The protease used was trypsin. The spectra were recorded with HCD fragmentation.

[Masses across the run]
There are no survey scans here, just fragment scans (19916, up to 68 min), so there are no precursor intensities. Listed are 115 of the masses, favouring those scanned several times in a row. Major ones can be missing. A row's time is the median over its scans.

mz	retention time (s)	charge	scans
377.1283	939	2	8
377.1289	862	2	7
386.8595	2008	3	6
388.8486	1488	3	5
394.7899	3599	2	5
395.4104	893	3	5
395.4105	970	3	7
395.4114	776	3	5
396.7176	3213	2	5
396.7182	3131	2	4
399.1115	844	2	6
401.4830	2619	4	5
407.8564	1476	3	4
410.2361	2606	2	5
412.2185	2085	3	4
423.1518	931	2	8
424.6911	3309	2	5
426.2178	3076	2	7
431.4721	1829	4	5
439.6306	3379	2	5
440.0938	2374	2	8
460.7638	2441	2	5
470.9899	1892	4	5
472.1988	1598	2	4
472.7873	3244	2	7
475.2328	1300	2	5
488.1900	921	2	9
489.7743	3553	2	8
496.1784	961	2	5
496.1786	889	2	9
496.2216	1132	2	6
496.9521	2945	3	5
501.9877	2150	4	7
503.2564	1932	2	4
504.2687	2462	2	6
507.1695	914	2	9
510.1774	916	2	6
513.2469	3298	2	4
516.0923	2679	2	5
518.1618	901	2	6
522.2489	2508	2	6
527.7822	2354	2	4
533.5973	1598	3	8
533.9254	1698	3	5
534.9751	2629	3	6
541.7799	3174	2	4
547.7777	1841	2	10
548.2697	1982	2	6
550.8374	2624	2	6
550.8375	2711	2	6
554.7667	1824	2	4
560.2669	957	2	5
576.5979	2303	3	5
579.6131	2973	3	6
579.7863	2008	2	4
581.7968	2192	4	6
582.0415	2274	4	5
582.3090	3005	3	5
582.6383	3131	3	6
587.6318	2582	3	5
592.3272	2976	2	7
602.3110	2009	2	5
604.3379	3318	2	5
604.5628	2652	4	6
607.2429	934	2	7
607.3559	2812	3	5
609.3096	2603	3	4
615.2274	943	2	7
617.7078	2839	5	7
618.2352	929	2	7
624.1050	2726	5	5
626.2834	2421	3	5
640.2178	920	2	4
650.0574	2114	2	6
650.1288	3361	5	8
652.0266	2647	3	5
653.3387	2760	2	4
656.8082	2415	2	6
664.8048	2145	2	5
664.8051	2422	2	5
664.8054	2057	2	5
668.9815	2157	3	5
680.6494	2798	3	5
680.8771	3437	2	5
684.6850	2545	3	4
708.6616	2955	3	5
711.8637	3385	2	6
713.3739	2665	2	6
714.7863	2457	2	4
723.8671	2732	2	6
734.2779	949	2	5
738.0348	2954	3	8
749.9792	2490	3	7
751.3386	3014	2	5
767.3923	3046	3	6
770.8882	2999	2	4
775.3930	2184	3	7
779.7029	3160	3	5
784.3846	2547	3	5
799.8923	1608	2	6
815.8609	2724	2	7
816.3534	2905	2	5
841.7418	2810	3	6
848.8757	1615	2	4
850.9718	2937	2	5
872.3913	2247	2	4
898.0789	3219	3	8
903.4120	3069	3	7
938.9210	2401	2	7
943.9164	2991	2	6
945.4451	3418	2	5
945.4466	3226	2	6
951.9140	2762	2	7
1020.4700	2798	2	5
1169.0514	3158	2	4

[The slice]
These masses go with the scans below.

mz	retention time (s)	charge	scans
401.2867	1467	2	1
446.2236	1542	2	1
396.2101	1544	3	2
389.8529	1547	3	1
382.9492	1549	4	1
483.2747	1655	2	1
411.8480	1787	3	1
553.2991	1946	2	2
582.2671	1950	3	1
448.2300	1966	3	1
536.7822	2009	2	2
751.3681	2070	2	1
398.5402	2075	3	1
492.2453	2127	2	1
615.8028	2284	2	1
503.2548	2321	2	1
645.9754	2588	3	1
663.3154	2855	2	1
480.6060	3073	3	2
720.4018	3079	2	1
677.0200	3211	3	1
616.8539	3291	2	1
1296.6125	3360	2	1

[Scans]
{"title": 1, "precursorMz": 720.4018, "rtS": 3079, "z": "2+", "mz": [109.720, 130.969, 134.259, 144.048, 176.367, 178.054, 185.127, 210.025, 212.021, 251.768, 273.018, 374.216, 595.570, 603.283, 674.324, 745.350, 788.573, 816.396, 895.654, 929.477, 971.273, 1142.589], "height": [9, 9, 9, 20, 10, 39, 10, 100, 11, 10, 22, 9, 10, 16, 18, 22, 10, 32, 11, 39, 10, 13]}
Plausible peptides:
1) ALLGGVLAAAGGDAGAR: firm
Matched peaks:
| m/z | ion |
|---|---|
| 185.127 | b2 |
| 374.216 | y4 |
| 603.283 | y7 |
| 674.324 | y8 |
| 745.350 | y9 |
| 816.396 | y10 |
| 929.477 | y11 |
| 1142.589 | y14 |

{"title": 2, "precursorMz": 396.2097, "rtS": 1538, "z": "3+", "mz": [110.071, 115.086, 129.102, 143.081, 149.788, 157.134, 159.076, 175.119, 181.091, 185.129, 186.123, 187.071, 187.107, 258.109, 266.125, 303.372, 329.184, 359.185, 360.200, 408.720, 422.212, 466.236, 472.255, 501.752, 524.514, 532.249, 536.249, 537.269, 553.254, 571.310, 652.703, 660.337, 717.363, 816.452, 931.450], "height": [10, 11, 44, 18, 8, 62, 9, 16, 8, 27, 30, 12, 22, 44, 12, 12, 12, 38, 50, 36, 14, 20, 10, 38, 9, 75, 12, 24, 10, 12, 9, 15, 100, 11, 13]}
Plausible peptides:
1) LAADVGKGDGQR: firm
Matched peaks:
| m/z | ion |
|---|---|
| 115.086 | internal AA-CO |
| 143.081 | internal AA |
| 157.134 | a2 |
| 159.076 | internal AD-CO |
| 175.119 | y1 |
| 185.129 | b2 |
| 186.123 | internal GK |
| 187.071 | internal AD |
| 258.109 | internal AAD |
| 359.185 | y7^2 |
| 360.200 | y3 |
| 408.720 | y8^2 |
| 466.236 | y9^2 |
| 501.752 | y10^2 |
| 532.249 | y5 |
| 537.269 | y11^2 |
| 660.337 | y6 |
| 717.363 | y7 |
| 931.450 | y9 |

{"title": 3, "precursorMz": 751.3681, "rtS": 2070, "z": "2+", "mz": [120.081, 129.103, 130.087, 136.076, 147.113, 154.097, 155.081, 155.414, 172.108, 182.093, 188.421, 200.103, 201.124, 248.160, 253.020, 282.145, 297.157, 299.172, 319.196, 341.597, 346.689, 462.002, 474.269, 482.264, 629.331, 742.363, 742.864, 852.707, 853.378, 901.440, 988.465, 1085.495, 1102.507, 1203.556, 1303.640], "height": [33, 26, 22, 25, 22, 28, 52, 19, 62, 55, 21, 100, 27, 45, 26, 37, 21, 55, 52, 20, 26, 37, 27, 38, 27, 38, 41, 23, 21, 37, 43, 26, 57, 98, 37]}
Plausible peptides:
1) QAVTNSGNTFYATK: firm
Matched peaks:
| m/z | ion |
|---|---|
| 120.081 | immonium F |
| 129.103 | y1-H2O |
| 130.087 | y1-NH3 |
| 136.076 | immonium Y |
| 147.113 | y1 |
| 172.108 | a2 |
| 182.093 | b2-H2O |
| 200.103 | b2 |
| 201.124 | internal VT |
| 248.160 | y2 |
| 282.145 | b3-NH3 |
| 299.172 | b3 |
| 319.196 | y3 |
| 482.264 | y4 |
| 629.331 | y5 |
| 742.363 | prec-H2O^2 |
| 742.864 | prec-NH3^2 |
| 901.440 | y8 |
| 988.465 | y9 |
| 1085.495 | y10-NH3 |
| 1102.507 | y10 |
| 1203.556 | y11 |

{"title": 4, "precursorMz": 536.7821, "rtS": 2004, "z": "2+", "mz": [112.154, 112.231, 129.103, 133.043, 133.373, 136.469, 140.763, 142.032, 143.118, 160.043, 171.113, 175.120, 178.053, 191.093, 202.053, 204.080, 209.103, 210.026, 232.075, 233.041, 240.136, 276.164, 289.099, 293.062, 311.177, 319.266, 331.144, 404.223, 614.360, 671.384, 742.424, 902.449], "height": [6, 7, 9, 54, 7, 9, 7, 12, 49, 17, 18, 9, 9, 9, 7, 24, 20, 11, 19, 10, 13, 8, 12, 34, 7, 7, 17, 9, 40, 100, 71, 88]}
Plausible peptides:
1) AVC(+57.02)AGPLQTR: firm
Matched peaks:
| m/z | ion |
|---|---|
| 133.043 | immonium C(cam) |
| 143.118 | a2 |
| 171.113 | b2 |
| 175.120 | y1 |
| 204.080 | internal C(+57.02)A-CO |
| 232.075 | internal C(+57.02)A |
| 276.164 | y2 |
| 289.099 | internal C(+57.02)AG |
| 331.144 | b3 |
| 404.223 | y3 |
| 614.360 | y5 |
| 671.384 | y6 |
| 742.424 | y7 |
| 902.449 | y8 |

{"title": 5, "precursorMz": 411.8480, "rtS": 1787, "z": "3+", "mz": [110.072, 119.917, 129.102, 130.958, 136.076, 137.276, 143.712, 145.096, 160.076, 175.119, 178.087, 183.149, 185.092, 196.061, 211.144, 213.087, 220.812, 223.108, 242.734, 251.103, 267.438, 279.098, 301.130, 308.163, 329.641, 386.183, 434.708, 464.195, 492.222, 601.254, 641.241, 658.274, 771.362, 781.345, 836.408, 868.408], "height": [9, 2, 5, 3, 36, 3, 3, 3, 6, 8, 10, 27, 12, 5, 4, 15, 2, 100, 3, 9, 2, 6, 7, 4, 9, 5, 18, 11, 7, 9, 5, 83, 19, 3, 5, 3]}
Plausible peptides:
1) SYDPIGHC(+57.02)ER: firm
Matched peaks:
| m/z | ion |
|---|---|
| 110.072 | immonium H |
| 136.076 | immonium Y |
| 175.119 | y1 |
| 183.149 | internal PI-CO |
| 185.092 | internal DP-CO |
| 211.144 | internal PI |
| 213.087 | internal DP |
| 223.108 | a2 |
| 251.103 | b2 |
| 279.098 | internal YD |
| 301.130 | y4^2 |
| 329.641 | y5^2 |
| 386.183 | y6^2 |
| 434.708 | y7^2 |
| 464.195 | y3 |
| 492.222 | y8^2 |
| 601.254 | y4 |
| 641.241 | y5-NH3 |
| 658.274 | y5 |
| 771.362 | y6 |
| 868.408 | y7 |

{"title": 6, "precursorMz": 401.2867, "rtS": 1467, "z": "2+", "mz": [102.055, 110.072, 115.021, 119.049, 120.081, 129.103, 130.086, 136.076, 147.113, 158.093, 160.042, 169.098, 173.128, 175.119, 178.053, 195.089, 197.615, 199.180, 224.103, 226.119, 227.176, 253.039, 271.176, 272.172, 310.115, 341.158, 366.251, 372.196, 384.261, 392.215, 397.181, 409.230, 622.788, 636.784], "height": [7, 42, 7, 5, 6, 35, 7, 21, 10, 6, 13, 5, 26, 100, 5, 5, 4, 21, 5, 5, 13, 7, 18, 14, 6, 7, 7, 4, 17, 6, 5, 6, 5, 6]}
Plausible peptides: no peptide assigned

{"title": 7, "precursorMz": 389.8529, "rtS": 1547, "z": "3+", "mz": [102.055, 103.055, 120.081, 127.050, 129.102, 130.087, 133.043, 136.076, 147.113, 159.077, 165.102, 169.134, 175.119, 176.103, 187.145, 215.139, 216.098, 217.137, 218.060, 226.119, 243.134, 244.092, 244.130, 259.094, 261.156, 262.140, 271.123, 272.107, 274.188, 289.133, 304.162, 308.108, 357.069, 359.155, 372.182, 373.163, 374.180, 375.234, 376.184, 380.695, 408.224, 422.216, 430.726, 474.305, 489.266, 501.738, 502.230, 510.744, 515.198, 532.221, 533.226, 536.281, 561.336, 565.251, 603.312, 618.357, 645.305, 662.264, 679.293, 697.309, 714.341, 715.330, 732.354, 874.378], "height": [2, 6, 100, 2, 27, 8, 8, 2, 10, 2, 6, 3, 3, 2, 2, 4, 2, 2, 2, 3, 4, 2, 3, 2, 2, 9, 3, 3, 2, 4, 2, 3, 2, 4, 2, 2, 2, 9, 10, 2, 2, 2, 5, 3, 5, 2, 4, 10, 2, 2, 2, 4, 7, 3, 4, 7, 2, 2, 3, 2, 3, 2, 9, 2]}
Plausible peptides:
1) FC(+57.02)KENINDK: firm
Matched peaks:
| m/z | ion |
|---|---|
| 102.055 | immonium E |
| 120.081 | immonium F |
| 129.102 | y1-H2O |
| 130.087 | y1-NH3 |
| 133.043 | immonium C(cam) |
| 147.113 | y1 |
| 216.098 | internal EN-CO |
| 244.092 | internal EN |
| 244.130 | y2-H2O |
| 262.140 | y2 |
| 289.133 | internal C(+57.02)K |
| 308.108 | b2 |
| 359.155 | y3-NH3 |
| 376.184 | y3 |
| 422.216 | y7-NH3^2 |
| 430.726 | y7^2 |
| 489.266 | y4 |
| 501.738 | y8-H2O^2 |
| 502.230 | y8-NH3^2 |
| 510.744 | y8^2 |
| 532.221 | internal C(+57.02)KEN |
| 565.251 | b4 |
| 603.312 | y5 |
| 662.264 | b5-NH3 |
| 679.293 | b5 |
| 714.341 | y6-H2O |
| 715.330 | y6-NH3 |
| 732.354 | y6 |
Further peaks fit a co-eluting peptide: C(+57.02)GSVTVR, 2+, precursor 389.70. Ions: y1 175.119, b2 218.060, y2 274.188, y3 375.234, y4 474.305, y5 561.336, y6 618.357

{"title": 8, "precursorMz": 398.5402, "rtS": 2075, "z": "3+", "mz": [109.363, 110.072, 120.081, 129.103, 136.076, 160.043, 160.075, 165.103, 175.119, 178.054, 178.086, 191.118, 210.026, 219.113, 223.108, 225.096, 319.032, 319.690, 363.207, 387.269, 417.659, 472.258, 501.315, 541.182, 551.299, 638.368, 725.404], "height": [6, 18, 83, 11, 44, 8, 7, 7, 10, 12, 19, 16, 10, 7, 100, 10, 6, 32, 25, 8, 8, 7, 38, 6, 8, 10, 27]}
Plausible peptides:
1) SYFASHNLVR: firm
Matched peaks:
| m/z | ion |
|---|---|
| 110.072 | immonium H |
| 120.081 | immonium F |
| 136.076 | immonium Y |
| 175.119 | y1 |
| 191.118 | internal FA-CO |
| 219.113 | internal FA |
| 223.108 | a2 |
| 225.096 | internal SH |
| 319.690 | y5^2 |
| 363.207 | y6^2 |
| 387.269 | y3 |
| 472.258 | y8^2 |
| 501.315 | y4 |
| 638.368 | y5 |
| 725.404 | y6 |

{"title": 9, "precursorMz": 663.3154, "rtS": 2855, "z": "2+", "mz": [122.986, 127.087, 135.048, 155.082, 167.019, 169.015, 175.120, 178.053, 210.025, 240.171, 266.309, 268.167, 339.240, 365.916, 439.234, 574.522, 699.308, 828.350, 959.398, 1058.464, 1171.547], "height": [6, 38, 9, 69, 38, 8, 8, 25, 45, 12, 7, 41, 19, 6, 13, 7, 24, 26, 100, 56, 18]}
Plausible peptides:
1) GPLVMEMETYR: firm
Matched peaks:
| m/z | ion |
|---|---|
| 127.087 | a2 |
| 155.082 | b2 |
| 175.120 | y1 |
| 240.171 | a3 |
| 268.167 | b3 |
| 439.234 | y3 |
| 699.308 | y5 |
| 828.350 | y6 |
| 959.398 | y7 |
| 1058.464 | y8 |
| 1171.547 | y9 |

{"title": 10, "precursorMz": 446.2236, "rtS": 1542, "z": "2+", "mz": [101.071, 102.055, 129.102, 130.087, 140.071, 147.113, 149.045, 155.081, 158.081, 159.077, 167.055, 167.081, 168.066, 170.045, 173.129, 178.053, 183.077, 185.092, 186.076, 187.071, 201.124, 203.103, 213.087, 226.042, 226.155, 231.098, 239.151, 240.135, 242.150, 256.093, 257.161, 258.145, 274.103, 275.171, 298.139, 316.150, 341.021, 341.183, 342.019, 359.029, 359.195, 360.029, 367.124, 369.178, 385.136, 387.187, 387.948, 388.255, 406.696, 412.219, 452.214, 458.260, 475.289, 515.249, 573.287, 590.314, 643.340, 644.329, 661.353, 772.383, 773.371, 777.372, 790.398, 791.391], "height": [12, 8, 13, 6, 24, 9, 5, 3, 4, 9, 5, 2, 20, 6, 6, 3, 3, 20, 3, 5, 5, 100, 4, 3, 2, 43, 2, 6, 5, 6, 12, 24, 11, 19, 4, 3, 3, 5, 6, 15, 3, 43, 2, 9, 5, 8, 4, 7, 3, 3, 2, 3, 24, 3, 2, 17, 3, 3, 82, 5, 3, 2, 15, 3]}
Plausible peptides:
1) TEADSLQK: firm
Matched peaks:
| m/z | ion |
|---|---|
| 101.071 | immonium Q |
| 102.055 | immonium E |
| 129.102 | y1-H2O |
| 130.087 | y1-NH3 |
| 147.113 | y1 |
| 159.077 | internal AD-CO |
| 173.129 | internal SL-CO |
| 187.071 | internal AD |
| 201.124 | internal SL |
| 203.103 | a2 |
| 213.087 | b2-H2O |
| 231.098 | b2 |
| 242.150 | internal LQ |
| 256.093 | internal ADS-H2O |
| 257.161 | y2-H2O |
| 258.145 | y2-NH3 |
| 274.103 | internal ADS |
| 275.171 | y2 |
| 298.139 | internal DSL-H2O |
| 316.150 | internal DSL |
| 387.187 | y7-NH3^2 |
| 388.255 | y3 |
| 458.260 | y4-NH3 |
| 475.289 | y4 |
| 573.287 | y5-NH3 |
| 590.314 | y5 |
| 643.340 | y6-H2O |
| 644.329 | y6-NH3 |
| 661.353 | y6 |
| 772.383 | y7-H2O |
| 773.371 | y7-NH3 |
| 790.398 | y7 |

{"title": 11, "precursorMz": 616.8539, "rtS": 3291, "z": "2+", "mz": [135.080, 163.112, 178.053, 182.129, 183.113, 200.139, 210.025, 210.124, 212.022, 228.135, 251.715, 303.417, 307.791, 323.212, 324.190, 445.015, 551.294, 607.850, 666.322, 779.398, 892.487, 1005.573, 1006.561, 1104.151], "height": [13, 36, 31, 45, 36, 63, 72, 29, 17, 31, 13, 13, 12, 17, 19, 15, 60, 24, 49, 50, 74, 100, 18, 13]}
Plausible peptides:
1) QVILLDFGATR: firm
Matched peaks:
| m/z | ion |
|---|---|
| 200.139 | a2 |
| 210.124 | b2-H2O |
| 228.135 | b2 |
| 323.212 | b3-H2O |
| 324.190 | b3-NH3 |
| 551.294 | y5 |
| 607.850 | prec-H2O^2 |
| 666.322 | y6 |
| 779.398 | y7 |
| 892.487 | y8 |
| 1005.573 | y9 |

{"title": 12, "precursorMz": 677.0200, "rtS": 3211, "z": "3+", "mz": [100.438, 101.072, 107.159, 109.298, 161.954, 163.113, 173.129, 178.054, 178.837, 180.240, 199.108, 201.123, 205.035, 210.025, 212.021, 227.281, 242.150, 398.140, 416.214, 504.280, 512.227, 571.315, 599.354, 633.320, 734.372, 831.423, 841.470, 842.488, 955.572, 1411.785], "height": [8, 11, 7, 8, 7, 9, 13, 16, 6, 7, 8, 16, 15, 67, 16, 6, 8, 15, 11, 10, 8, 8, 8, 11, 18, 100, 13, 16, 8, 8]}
Plausible peptides:
1) TVLQEVTQADIPTELSER: good
Matched peaks:
| m/z | ion |
|---|---|
| 101.072 | immonium Q |
| 173.129 | a2 |
| 199.108 | internal PT |
| 201.123 | b2 |
| 242.150 | internal LQ |
| 416.214 | y7^2 |
| 504.280 | y4 |
| 571.315 | b5 |
| 633.320 | y5 |
| 734.372 | y6 |
| 831.423 | y7 |

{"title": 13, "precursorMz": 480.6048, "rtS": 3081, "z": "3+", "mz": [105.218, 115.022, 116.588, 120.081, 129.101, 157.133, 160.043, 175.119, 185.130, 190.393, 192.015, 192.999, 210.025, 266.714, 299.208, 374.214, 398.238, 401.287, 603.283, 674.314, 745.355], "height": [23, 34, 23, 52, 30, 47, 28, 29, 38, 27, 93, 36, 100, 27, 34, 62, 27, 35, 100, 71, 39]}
Same neutral mass as scan 1, in a different charge state and at about the same time. The peaks in common include scan 1's b2, y4, y7, y8 and y9.
Plausible peptides:
1) ALLGGVLAAAGGDAGAR: good
Matched peaks:
| m/z | ion |
|---|---|
| 157.133 | a2 |
| 175.119 | y1 |
| 185.130 | b2 |
| 374.214 | y4 |
| 603.283 | y7 |
| 674.314 | y8 |
| 745.355 | y9 |

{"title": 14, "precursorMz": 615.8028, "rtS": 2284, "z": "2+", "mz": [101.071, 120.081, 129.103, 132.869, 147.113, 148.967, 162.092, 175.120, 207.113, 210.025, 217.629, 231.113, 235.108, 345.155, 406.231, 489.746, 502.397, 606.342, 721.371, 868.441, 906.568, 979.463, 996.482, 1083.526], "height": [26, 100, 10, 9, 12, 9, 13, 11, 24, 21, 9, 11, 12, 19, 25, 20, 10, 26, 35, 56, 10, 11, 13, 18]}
Plausible peptides:
1) FSQFDTVSTAK: firm
Matched peaks:
| m/z | ion |
|---|---|
| 101.071 | immonium Q |
| 120.081 | immonium F |
| 129.103 | y1-H2O |
| 147.113 | y1 |
| 207.113 | a2 |
| 235.108 | b2 |
| 345.155 | b3-H2O |
| 406.231 | y4 |
| 489.746 | y9-H2O^2 |
| 606.342 | y6 |
| 721.371 | y7 |
| 868.441 | y8 |
| 979.463 | y9-NH3 |
| 996.482 | y9 |
| 1083.526 | y10 |

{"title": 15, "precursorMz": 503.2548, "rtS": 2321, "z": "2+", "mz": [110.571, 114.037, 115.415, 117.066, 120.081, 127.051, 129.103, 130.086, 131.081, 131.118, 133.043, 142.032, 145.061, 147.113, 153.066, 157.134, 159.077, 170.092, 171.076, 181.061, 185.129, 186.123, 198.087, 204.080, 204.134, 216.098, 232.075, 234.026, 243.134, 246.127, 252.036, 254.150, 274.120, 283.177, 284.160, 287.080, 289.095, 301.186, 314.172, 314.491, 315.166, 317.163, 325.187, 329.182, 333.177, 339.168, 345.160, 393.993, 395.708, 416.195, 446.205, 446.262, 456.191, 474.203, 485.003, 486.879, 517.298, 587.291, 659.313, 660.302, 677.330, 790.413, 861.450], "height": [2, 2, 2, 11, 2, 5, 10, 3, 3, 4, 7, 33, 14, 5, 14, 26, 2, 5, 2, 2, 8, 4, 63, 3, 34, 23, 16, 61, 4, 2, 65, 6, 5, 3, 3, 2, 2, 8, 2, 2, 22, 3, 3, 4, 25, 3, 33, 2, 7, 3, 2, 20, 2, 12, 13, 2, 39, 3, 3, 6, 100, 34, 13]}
Plausible peptides:
1) GSALC(+57.02)ALEGK: firm
Matched peaks:
| m/z | ion |
|---|---|
| 117.066 | a2 |
| 127.051 | b2-H2O |
| 129.103 | y1-H2O |
| 130.086 | y1-NH3 |
| 131.081 | internal SA-CO |
| 133.043 | immonium C(cam) |
| 145.061 | b2 |
| 147.113 | y1 |
| 157.134 | internal AL-CO |
| 159.077 | internal SA |
| 185.129 | internal AL |
| 186.123 | y2-H2O |
| 198.087 | b3-H2O |
| 204.080 | internal C(+57.02)A-CO |
| 204.134 | y2 |
| 216.098 | b3 |
| 232.075 | internal C(+57.02)A |
| 243.134 | internal LE |
| 246.127 | internal LC(+57.02)-CO |
| 274.120 | internal LC(+57.02) |
| 301.186 | a4 |
| 314.172 | internal ALE |
| 315.166 | y3-H2O |
| 329.182 | b4 |
| 333.177 | y3 |
| 339.168 | y6^2 |
| 345.160 | internal ALC(+57.02) |
| 395.708 | y7^2 |
| 416.195 | internal ALC(+57.02)A |
| 446.262 | y4 |
| 474.203 | internal C(+57.02)ALE |
| 517.298 | y5 |
| 659.313 | y6-H2O |
| 660.302 | y6-NH3 |
| 677.330 | y6 |
| 790.413 | y7 |
| 861.450 | y8 |

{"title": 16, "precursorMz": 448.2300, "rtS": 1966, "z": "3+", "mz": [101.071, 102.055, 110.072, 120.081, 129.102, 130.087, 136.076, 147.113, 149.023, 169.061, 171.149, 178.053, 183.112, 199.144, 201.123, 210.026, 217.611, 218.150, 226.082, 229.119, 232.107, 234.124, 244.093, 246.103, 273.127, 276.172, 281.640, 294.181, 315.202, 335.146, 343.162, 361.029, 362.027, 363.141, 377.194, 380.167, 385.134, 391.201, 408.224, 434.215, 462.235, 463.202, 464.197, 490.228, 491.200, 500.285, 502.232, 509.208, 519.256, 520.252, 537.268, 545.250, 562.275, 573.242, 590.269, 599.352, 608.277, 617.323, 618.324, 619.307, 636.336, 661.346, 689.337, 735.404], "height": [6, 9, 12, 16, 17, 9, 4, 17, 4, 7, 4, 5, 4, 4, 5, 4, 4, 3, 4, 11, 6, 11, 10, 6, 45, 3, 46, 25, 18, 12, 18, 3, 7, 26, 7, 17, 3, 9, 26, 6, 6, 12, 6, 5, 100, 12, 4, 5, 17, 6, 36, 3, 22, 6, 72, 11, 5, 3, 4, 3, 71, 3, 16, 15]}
Plausible peptides:
1) EGGHQVVVENFK: firm
Matched peaks:
| m/z | ion |
|---|---|
| 101.071 | immonium Q |
| 102.055 | a1 |
| 110.072 | immonium H |
| 120.081 | immonium F |
| 129.102 | y1-H2O |
| 130.087 | y1-NH3 |
| 147.113 | y1 |
| 169.061 | b2-H2O |
| 171.149 | internal VV-CO |
| 199.144 | internal VV |
| 201.123 | internal VE-CO |
| 226.082 | b3-H2O |
| 229.119 | internal VE |
| 244.093 | b3 |
| 246.103 | b5-H2O^2 |
| 276.172 | y2-H2O |
| 294.181 | y2 |
| 343.162 | internal VEN |
| 363.141 | b4-H2O |
| 380.167 | internal GGHQ |
| 391.201 | y3-NH3 |
| 408.224 | y3 |
| 490.228 | internal VENF |
| 491.200 | b5-H2O |
| 509.208 | b5 |
| 519.256 | y4-H2O |
| 537.268 | y4 |
| 590.269 | b6-H2O |
| 608.277 | b6 |
| 618.324 | y5-H2O |
| 619.307 | y5-NH3 |
| 636.336 | y5 |
| 689.337 | b7-H2O |
| 735.404 | y6 |

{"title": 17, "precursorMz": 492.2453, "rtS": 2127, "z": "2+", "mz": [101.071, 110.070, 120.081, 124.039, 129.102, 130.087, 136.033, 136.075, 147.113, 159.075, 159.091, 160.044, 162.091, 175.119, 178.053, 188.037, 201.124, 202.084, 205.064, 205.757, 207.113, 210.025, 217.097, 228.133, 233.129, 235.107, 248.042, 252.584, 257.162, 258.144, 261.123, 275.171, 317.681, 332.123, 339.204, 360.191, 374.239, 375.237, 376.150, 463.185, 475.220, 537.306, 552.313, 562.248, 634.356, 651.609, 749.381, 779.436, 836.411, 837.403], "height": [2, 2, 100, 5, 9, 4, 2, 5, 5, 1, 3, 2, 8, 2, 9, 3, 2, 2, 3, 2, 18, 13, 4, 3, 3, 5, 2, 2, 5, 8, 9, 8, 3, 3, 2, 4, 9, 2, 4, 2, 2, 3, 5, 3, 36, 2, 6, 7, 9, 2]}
Plausible peptides:
1) FSDPYVQK: firm
Matched peaks:
| m/z | ion |
|---|---|
| 101.071 | immonium Q |
| 120.081 | immonium F |
| 129.102 | y1-H2O |
| 130.087 | y1-NH3 |
| 136.075 | immonium Y |
| 147.113 | y1 |
| 207.113 | a2 |
| 217.097 | b2-H2O |
| 228.133 | internal VQ |
| 233.129 | internal PY-CO |
| 235.107 | b2 |
| 257.162 | y2-H2O |
| 258.144 | y2-NH3 |
| 261.123 | internal PY |
| 275.171 | y2 |
| 317.681 | y5^2 |
| 332.123 | b3-H2O |
| 360.191 | internal PYV |
| 374.239 | y3 |
| 376.150 | internal DPY |
| 463.185 | internal SDPY |
| 475.220 | internal DPYV |
| 537.306 | y4 |
| 634.356 | y5 |
| 749.381 | y6 |
| 836.411 | y7 |

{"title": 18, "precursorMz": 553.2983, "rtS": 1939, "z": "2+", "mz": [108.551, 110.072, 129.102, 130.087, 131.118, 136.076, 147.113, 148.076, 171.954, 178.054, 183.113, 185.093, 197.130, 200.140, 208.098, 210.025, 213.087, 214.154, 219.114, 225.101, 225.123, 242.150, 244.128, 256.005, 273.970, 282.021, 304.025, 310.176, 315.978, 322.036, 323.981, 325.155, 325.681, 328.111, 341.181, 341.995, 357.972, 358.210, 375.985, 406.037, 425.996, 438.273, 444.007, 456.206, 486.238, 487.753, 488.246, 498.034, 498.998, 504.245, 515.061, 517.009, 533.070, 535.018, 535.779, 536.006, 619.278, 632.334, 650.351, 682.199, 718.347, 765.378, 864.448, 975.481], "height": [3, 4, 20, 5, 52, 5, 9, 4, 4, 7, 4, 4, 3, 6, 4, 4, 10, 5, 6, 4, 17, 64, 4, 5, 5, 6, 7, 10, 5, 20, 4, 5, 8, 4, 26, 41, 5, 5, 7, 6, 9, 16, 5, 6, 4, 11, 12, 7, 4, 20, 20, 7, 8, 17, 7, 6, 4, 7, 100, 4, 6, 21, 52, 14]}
Plausible peptides:
1) LQVDPDKYK: firm
Matched peaks:
| m/z | ion |
|---|---|
| 129.102 | y1-H2O |
| 130.087 | y1-NH3 |
| 136.076 | immonium Y |
| 147.113 | y1 |
| 185.093 | internal DP-CO |
| 213.087 | internal DP |
| 214.154 | a2 |
| 225.123 | b2-NH3 |
| 242.150 | b2 |
| 244.128 | internal DK |
| 310.176 | y2 |
| 325.681 | y5^2 |
| 328.111 | internal DPD |
| 341.181 | internal PDK |
| 438.273 | y3 |
| 456.206 | internal DPDK |
| 487.753 | y8-H2O^2 |
| 488.246 | y8-NH3^2 |
| 504.245 | internal PDKY |
| 650.351 | y5 |
| 765.378 | y6 |
| 864.448 | y7 |
| 975.481 | y8-NH3 |

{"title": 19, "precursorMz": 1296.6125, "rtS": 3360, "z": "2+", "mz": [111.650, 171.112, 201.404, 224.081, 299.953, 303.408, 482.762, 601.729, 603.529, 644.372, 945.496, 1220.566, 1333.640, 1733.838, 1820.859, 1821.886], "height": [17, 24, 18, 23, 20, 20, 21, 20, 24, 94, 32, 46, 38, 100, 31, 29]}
Plausible peptides:
1) GIEEEDVSPGFVLC(+57.02)DTAEPITTGR: good
Matched peaks:
| m/z | ion |
|---|---|
| 171.112 | b2 |
| 644.372 | y6 |
| 945.496 | y9 |
| 1220.566 | y11 |
| 1333.640 | y12 |
| 1733.838 | y16 |
| 1820.859 | y17 |

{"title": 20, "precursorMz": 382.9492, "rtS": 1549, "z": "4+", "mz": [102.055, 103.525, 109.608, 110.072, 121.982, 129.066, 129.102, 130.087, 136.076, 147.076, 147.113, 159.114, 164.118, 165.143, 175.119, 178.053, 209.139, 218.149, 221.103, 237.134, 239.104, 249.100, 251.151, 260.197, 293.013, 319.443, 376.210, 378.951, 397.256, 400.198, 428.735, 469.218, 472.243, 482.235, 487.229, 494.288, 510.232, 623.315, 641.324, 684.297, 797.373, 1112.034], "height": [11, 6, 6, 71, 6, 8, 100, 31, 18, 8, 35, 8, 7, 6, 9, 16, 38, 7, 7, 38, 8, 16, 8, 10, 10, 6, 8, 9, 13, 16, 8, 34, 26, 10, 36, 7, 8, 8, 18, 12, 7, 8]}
Plausible peptides:
1) HVYSVSSKEDHIK: firm
Matched peaks:
| m/z | ion |
|---|---|
| 102.055 | immonium E |
| 110.072 | immonium H |
| 129.102 | y1-H2O |
| 130.087 | y1-NH3 |
| 136.076 | immonium Y |
| 147.113 | y1 |
| 209.139 | a2 |
| 237.134 | b2 |
| 251.151 | internal HI |
| 260.197 | y2 |
| 376.210 | y6-H2O^2 |
| 397.256 | y3 |
| 400.198 | b3 |
| 469.218 | b4-H2O |
| 472.243 | y8^2 |
| 487.229 | b4 |
| 510.232 | internal KEDH |
| 623.315 | y5-H2O |
| 641.324 | y5 |

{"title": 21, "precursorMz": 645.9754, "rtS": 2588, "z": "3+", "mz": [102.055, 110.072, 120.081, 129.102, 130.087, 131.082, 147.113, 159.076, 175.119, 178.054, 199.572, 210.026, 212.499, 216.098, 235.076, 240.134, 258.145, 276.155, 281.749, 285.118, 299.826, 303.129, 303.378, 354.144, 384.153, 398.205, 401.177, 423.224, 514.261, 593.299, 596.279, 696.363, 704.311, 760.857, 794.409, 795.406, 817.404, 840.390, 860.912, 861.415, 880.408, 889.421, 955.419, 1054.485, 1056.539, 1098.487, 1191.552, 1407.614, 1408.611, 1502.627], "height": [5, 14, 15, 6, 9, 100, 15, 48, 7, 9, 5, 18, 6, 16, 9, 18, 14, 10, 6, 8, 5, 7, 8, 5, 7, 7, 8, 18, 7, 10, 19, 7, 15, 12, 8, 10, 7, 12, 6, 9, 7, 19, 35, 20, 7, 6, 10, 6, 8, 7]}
Plausible peptides:
1) SAGSLISEHVN(+0.98)GC(+57.02)TVFEK: firm
Matched peaks:
| m/z | ion |
|---|---|
| 102.055 | immonium E |
| 110.072 | immonium H |
| 120.081 | immonium F |
| 129.102 | y1-H2O |
| 130.087 | y1-NH3 |
| 131.082 | a2 |
| 147.113 | y1 |
| 159.076 | b2 |
| 216.098 | b3 |
| 258.145 | y2-H2O |
| 276.155 | y2 |
| 285.118 | b4-H2O |
| 303.129 | b4 |
| 354.144 | internal SEH |
| 398.205 | b5-H2O |
| 423.224 | y3 |
| 596.279 | y10^2 |
| 704.311 | y12^2 |
| 760.857 | y13^2 |
| 817.404 | y14^2 |
| 840.390 | y7 |
| 860.912 | y15^2 |
| 861.415 | y15^2 isotope |
| 880.408 | y16-H2O^2 |
| 889.421 | y16^2 |
| 955.419 | y8 |
| 1054.485 | y9 |
| 1191.552 | y10 |
| 1407.614 | y12 |
| 1408.611 | y12 isotope |

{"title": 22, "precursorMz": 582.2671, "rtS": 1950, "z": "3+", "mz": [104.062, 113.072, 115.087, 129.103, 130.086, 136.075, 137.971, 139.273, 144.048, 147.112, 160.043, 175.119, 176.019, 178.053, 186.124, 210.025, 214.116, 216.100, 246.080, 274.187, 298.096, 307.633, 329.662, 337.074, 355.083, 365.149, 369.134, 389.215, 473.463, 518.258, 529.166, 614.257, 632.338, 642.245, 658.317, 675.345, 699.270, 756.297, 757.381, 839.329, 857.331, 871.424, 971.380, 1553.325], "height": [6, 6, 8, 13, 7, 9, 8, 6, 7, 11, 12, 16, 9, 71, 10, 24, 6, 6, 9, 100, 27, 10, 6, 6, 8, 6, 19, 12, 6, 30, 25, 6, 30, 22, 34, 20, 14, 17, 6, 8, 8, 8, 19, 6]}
Plausible peptides:
1) C(+57.02)HAC(+57.02)IGGTN(+0.98)VREDVR: good
2) C(+57.02)HAC(+57.02)IGGTNVREDVR picked at isotope +1: speculative
Matched peaks under the best match:
| m/z | ion |
|---|---|
| 175.119 | y1 |
| 216.100 | internal GGT |
| 274.187 | y2 |
| 298.096 | b2 |
| 369.134 | b3 |
| 389.215 | y3 |
| 518.258 | y4 |
| 529.166 | b4 |
| 614.257 | a5 |
| 642.245 | b5 |
| 699.270 | b6 |
| 756.297 | b7 |
| 839.329 | b8-H2O |
| 871.424 | y7-NH3 |

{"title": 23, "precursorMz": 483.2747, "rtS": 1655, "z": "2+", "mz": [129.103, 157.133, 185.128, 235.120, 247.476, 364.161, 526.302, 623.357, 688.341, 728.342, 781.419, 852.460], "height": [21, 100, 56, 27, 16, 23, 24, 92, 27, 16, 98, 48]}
Plausible peptides:
1) LASAPHELK: firm
Matched peaks:
| m/z | ion |
|---|---|
| 129.103 | y1-H2O |
| 157.133 | a2 |
| 185.128 | b2 |
| 235.120 | internal PH |
| 364.161 | internal PHE |
| 526.302 | y4 |
| 623.357 | y5 |
| 688.341 | b7-H2O |
| 781.419 | y7 |
| 852.460 | y8 |

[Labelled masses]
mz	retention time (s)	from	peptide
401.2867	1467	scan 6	unlabelled
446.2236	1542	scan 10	TEADSLQK
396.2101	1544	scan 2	LAADVGKGDGQR
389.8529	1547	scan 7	FC(+57.02)KENINDK
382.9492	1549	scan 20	HVYSVSSKEDHIK
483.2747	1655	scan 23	LASAPHELK
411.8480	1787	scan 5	SYDPIGHC(+57.02)ER
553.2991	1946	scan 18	LQVDPDKYK
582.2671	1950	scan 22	C(+57.02)HAC(+57.02)IGGTN(+0.98)VREDVR
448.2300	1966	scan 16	EGGHQVVVENFK
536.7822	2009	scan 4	AVC(+57.02)AGPLQTR
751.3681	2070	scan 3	QAVTNSGNTFYATK
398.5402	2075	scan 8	SYFASHNLVR
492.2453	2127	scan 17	FSDPYVQK
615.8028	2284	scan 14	FSQFDTVSTAK
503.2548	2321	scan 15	GSALC(+57.02)ALEGK
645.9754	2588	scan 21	SAGSLISEHVN(+0.98)GC(+57.02)TVFEK
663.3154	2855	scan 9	GPLVMEMETYR
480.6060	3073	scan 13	ALLGGVLAAAGGDAGAR
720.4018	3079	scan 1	ALLGGVLAAAGGDAGAR
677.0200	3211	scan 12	TVLQEVTQADIPTELSER
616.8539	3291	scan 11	QVILLDFGATR
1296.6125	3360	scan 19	GIEEEDVSPGFVLC(+57.02)DTAEPITTGR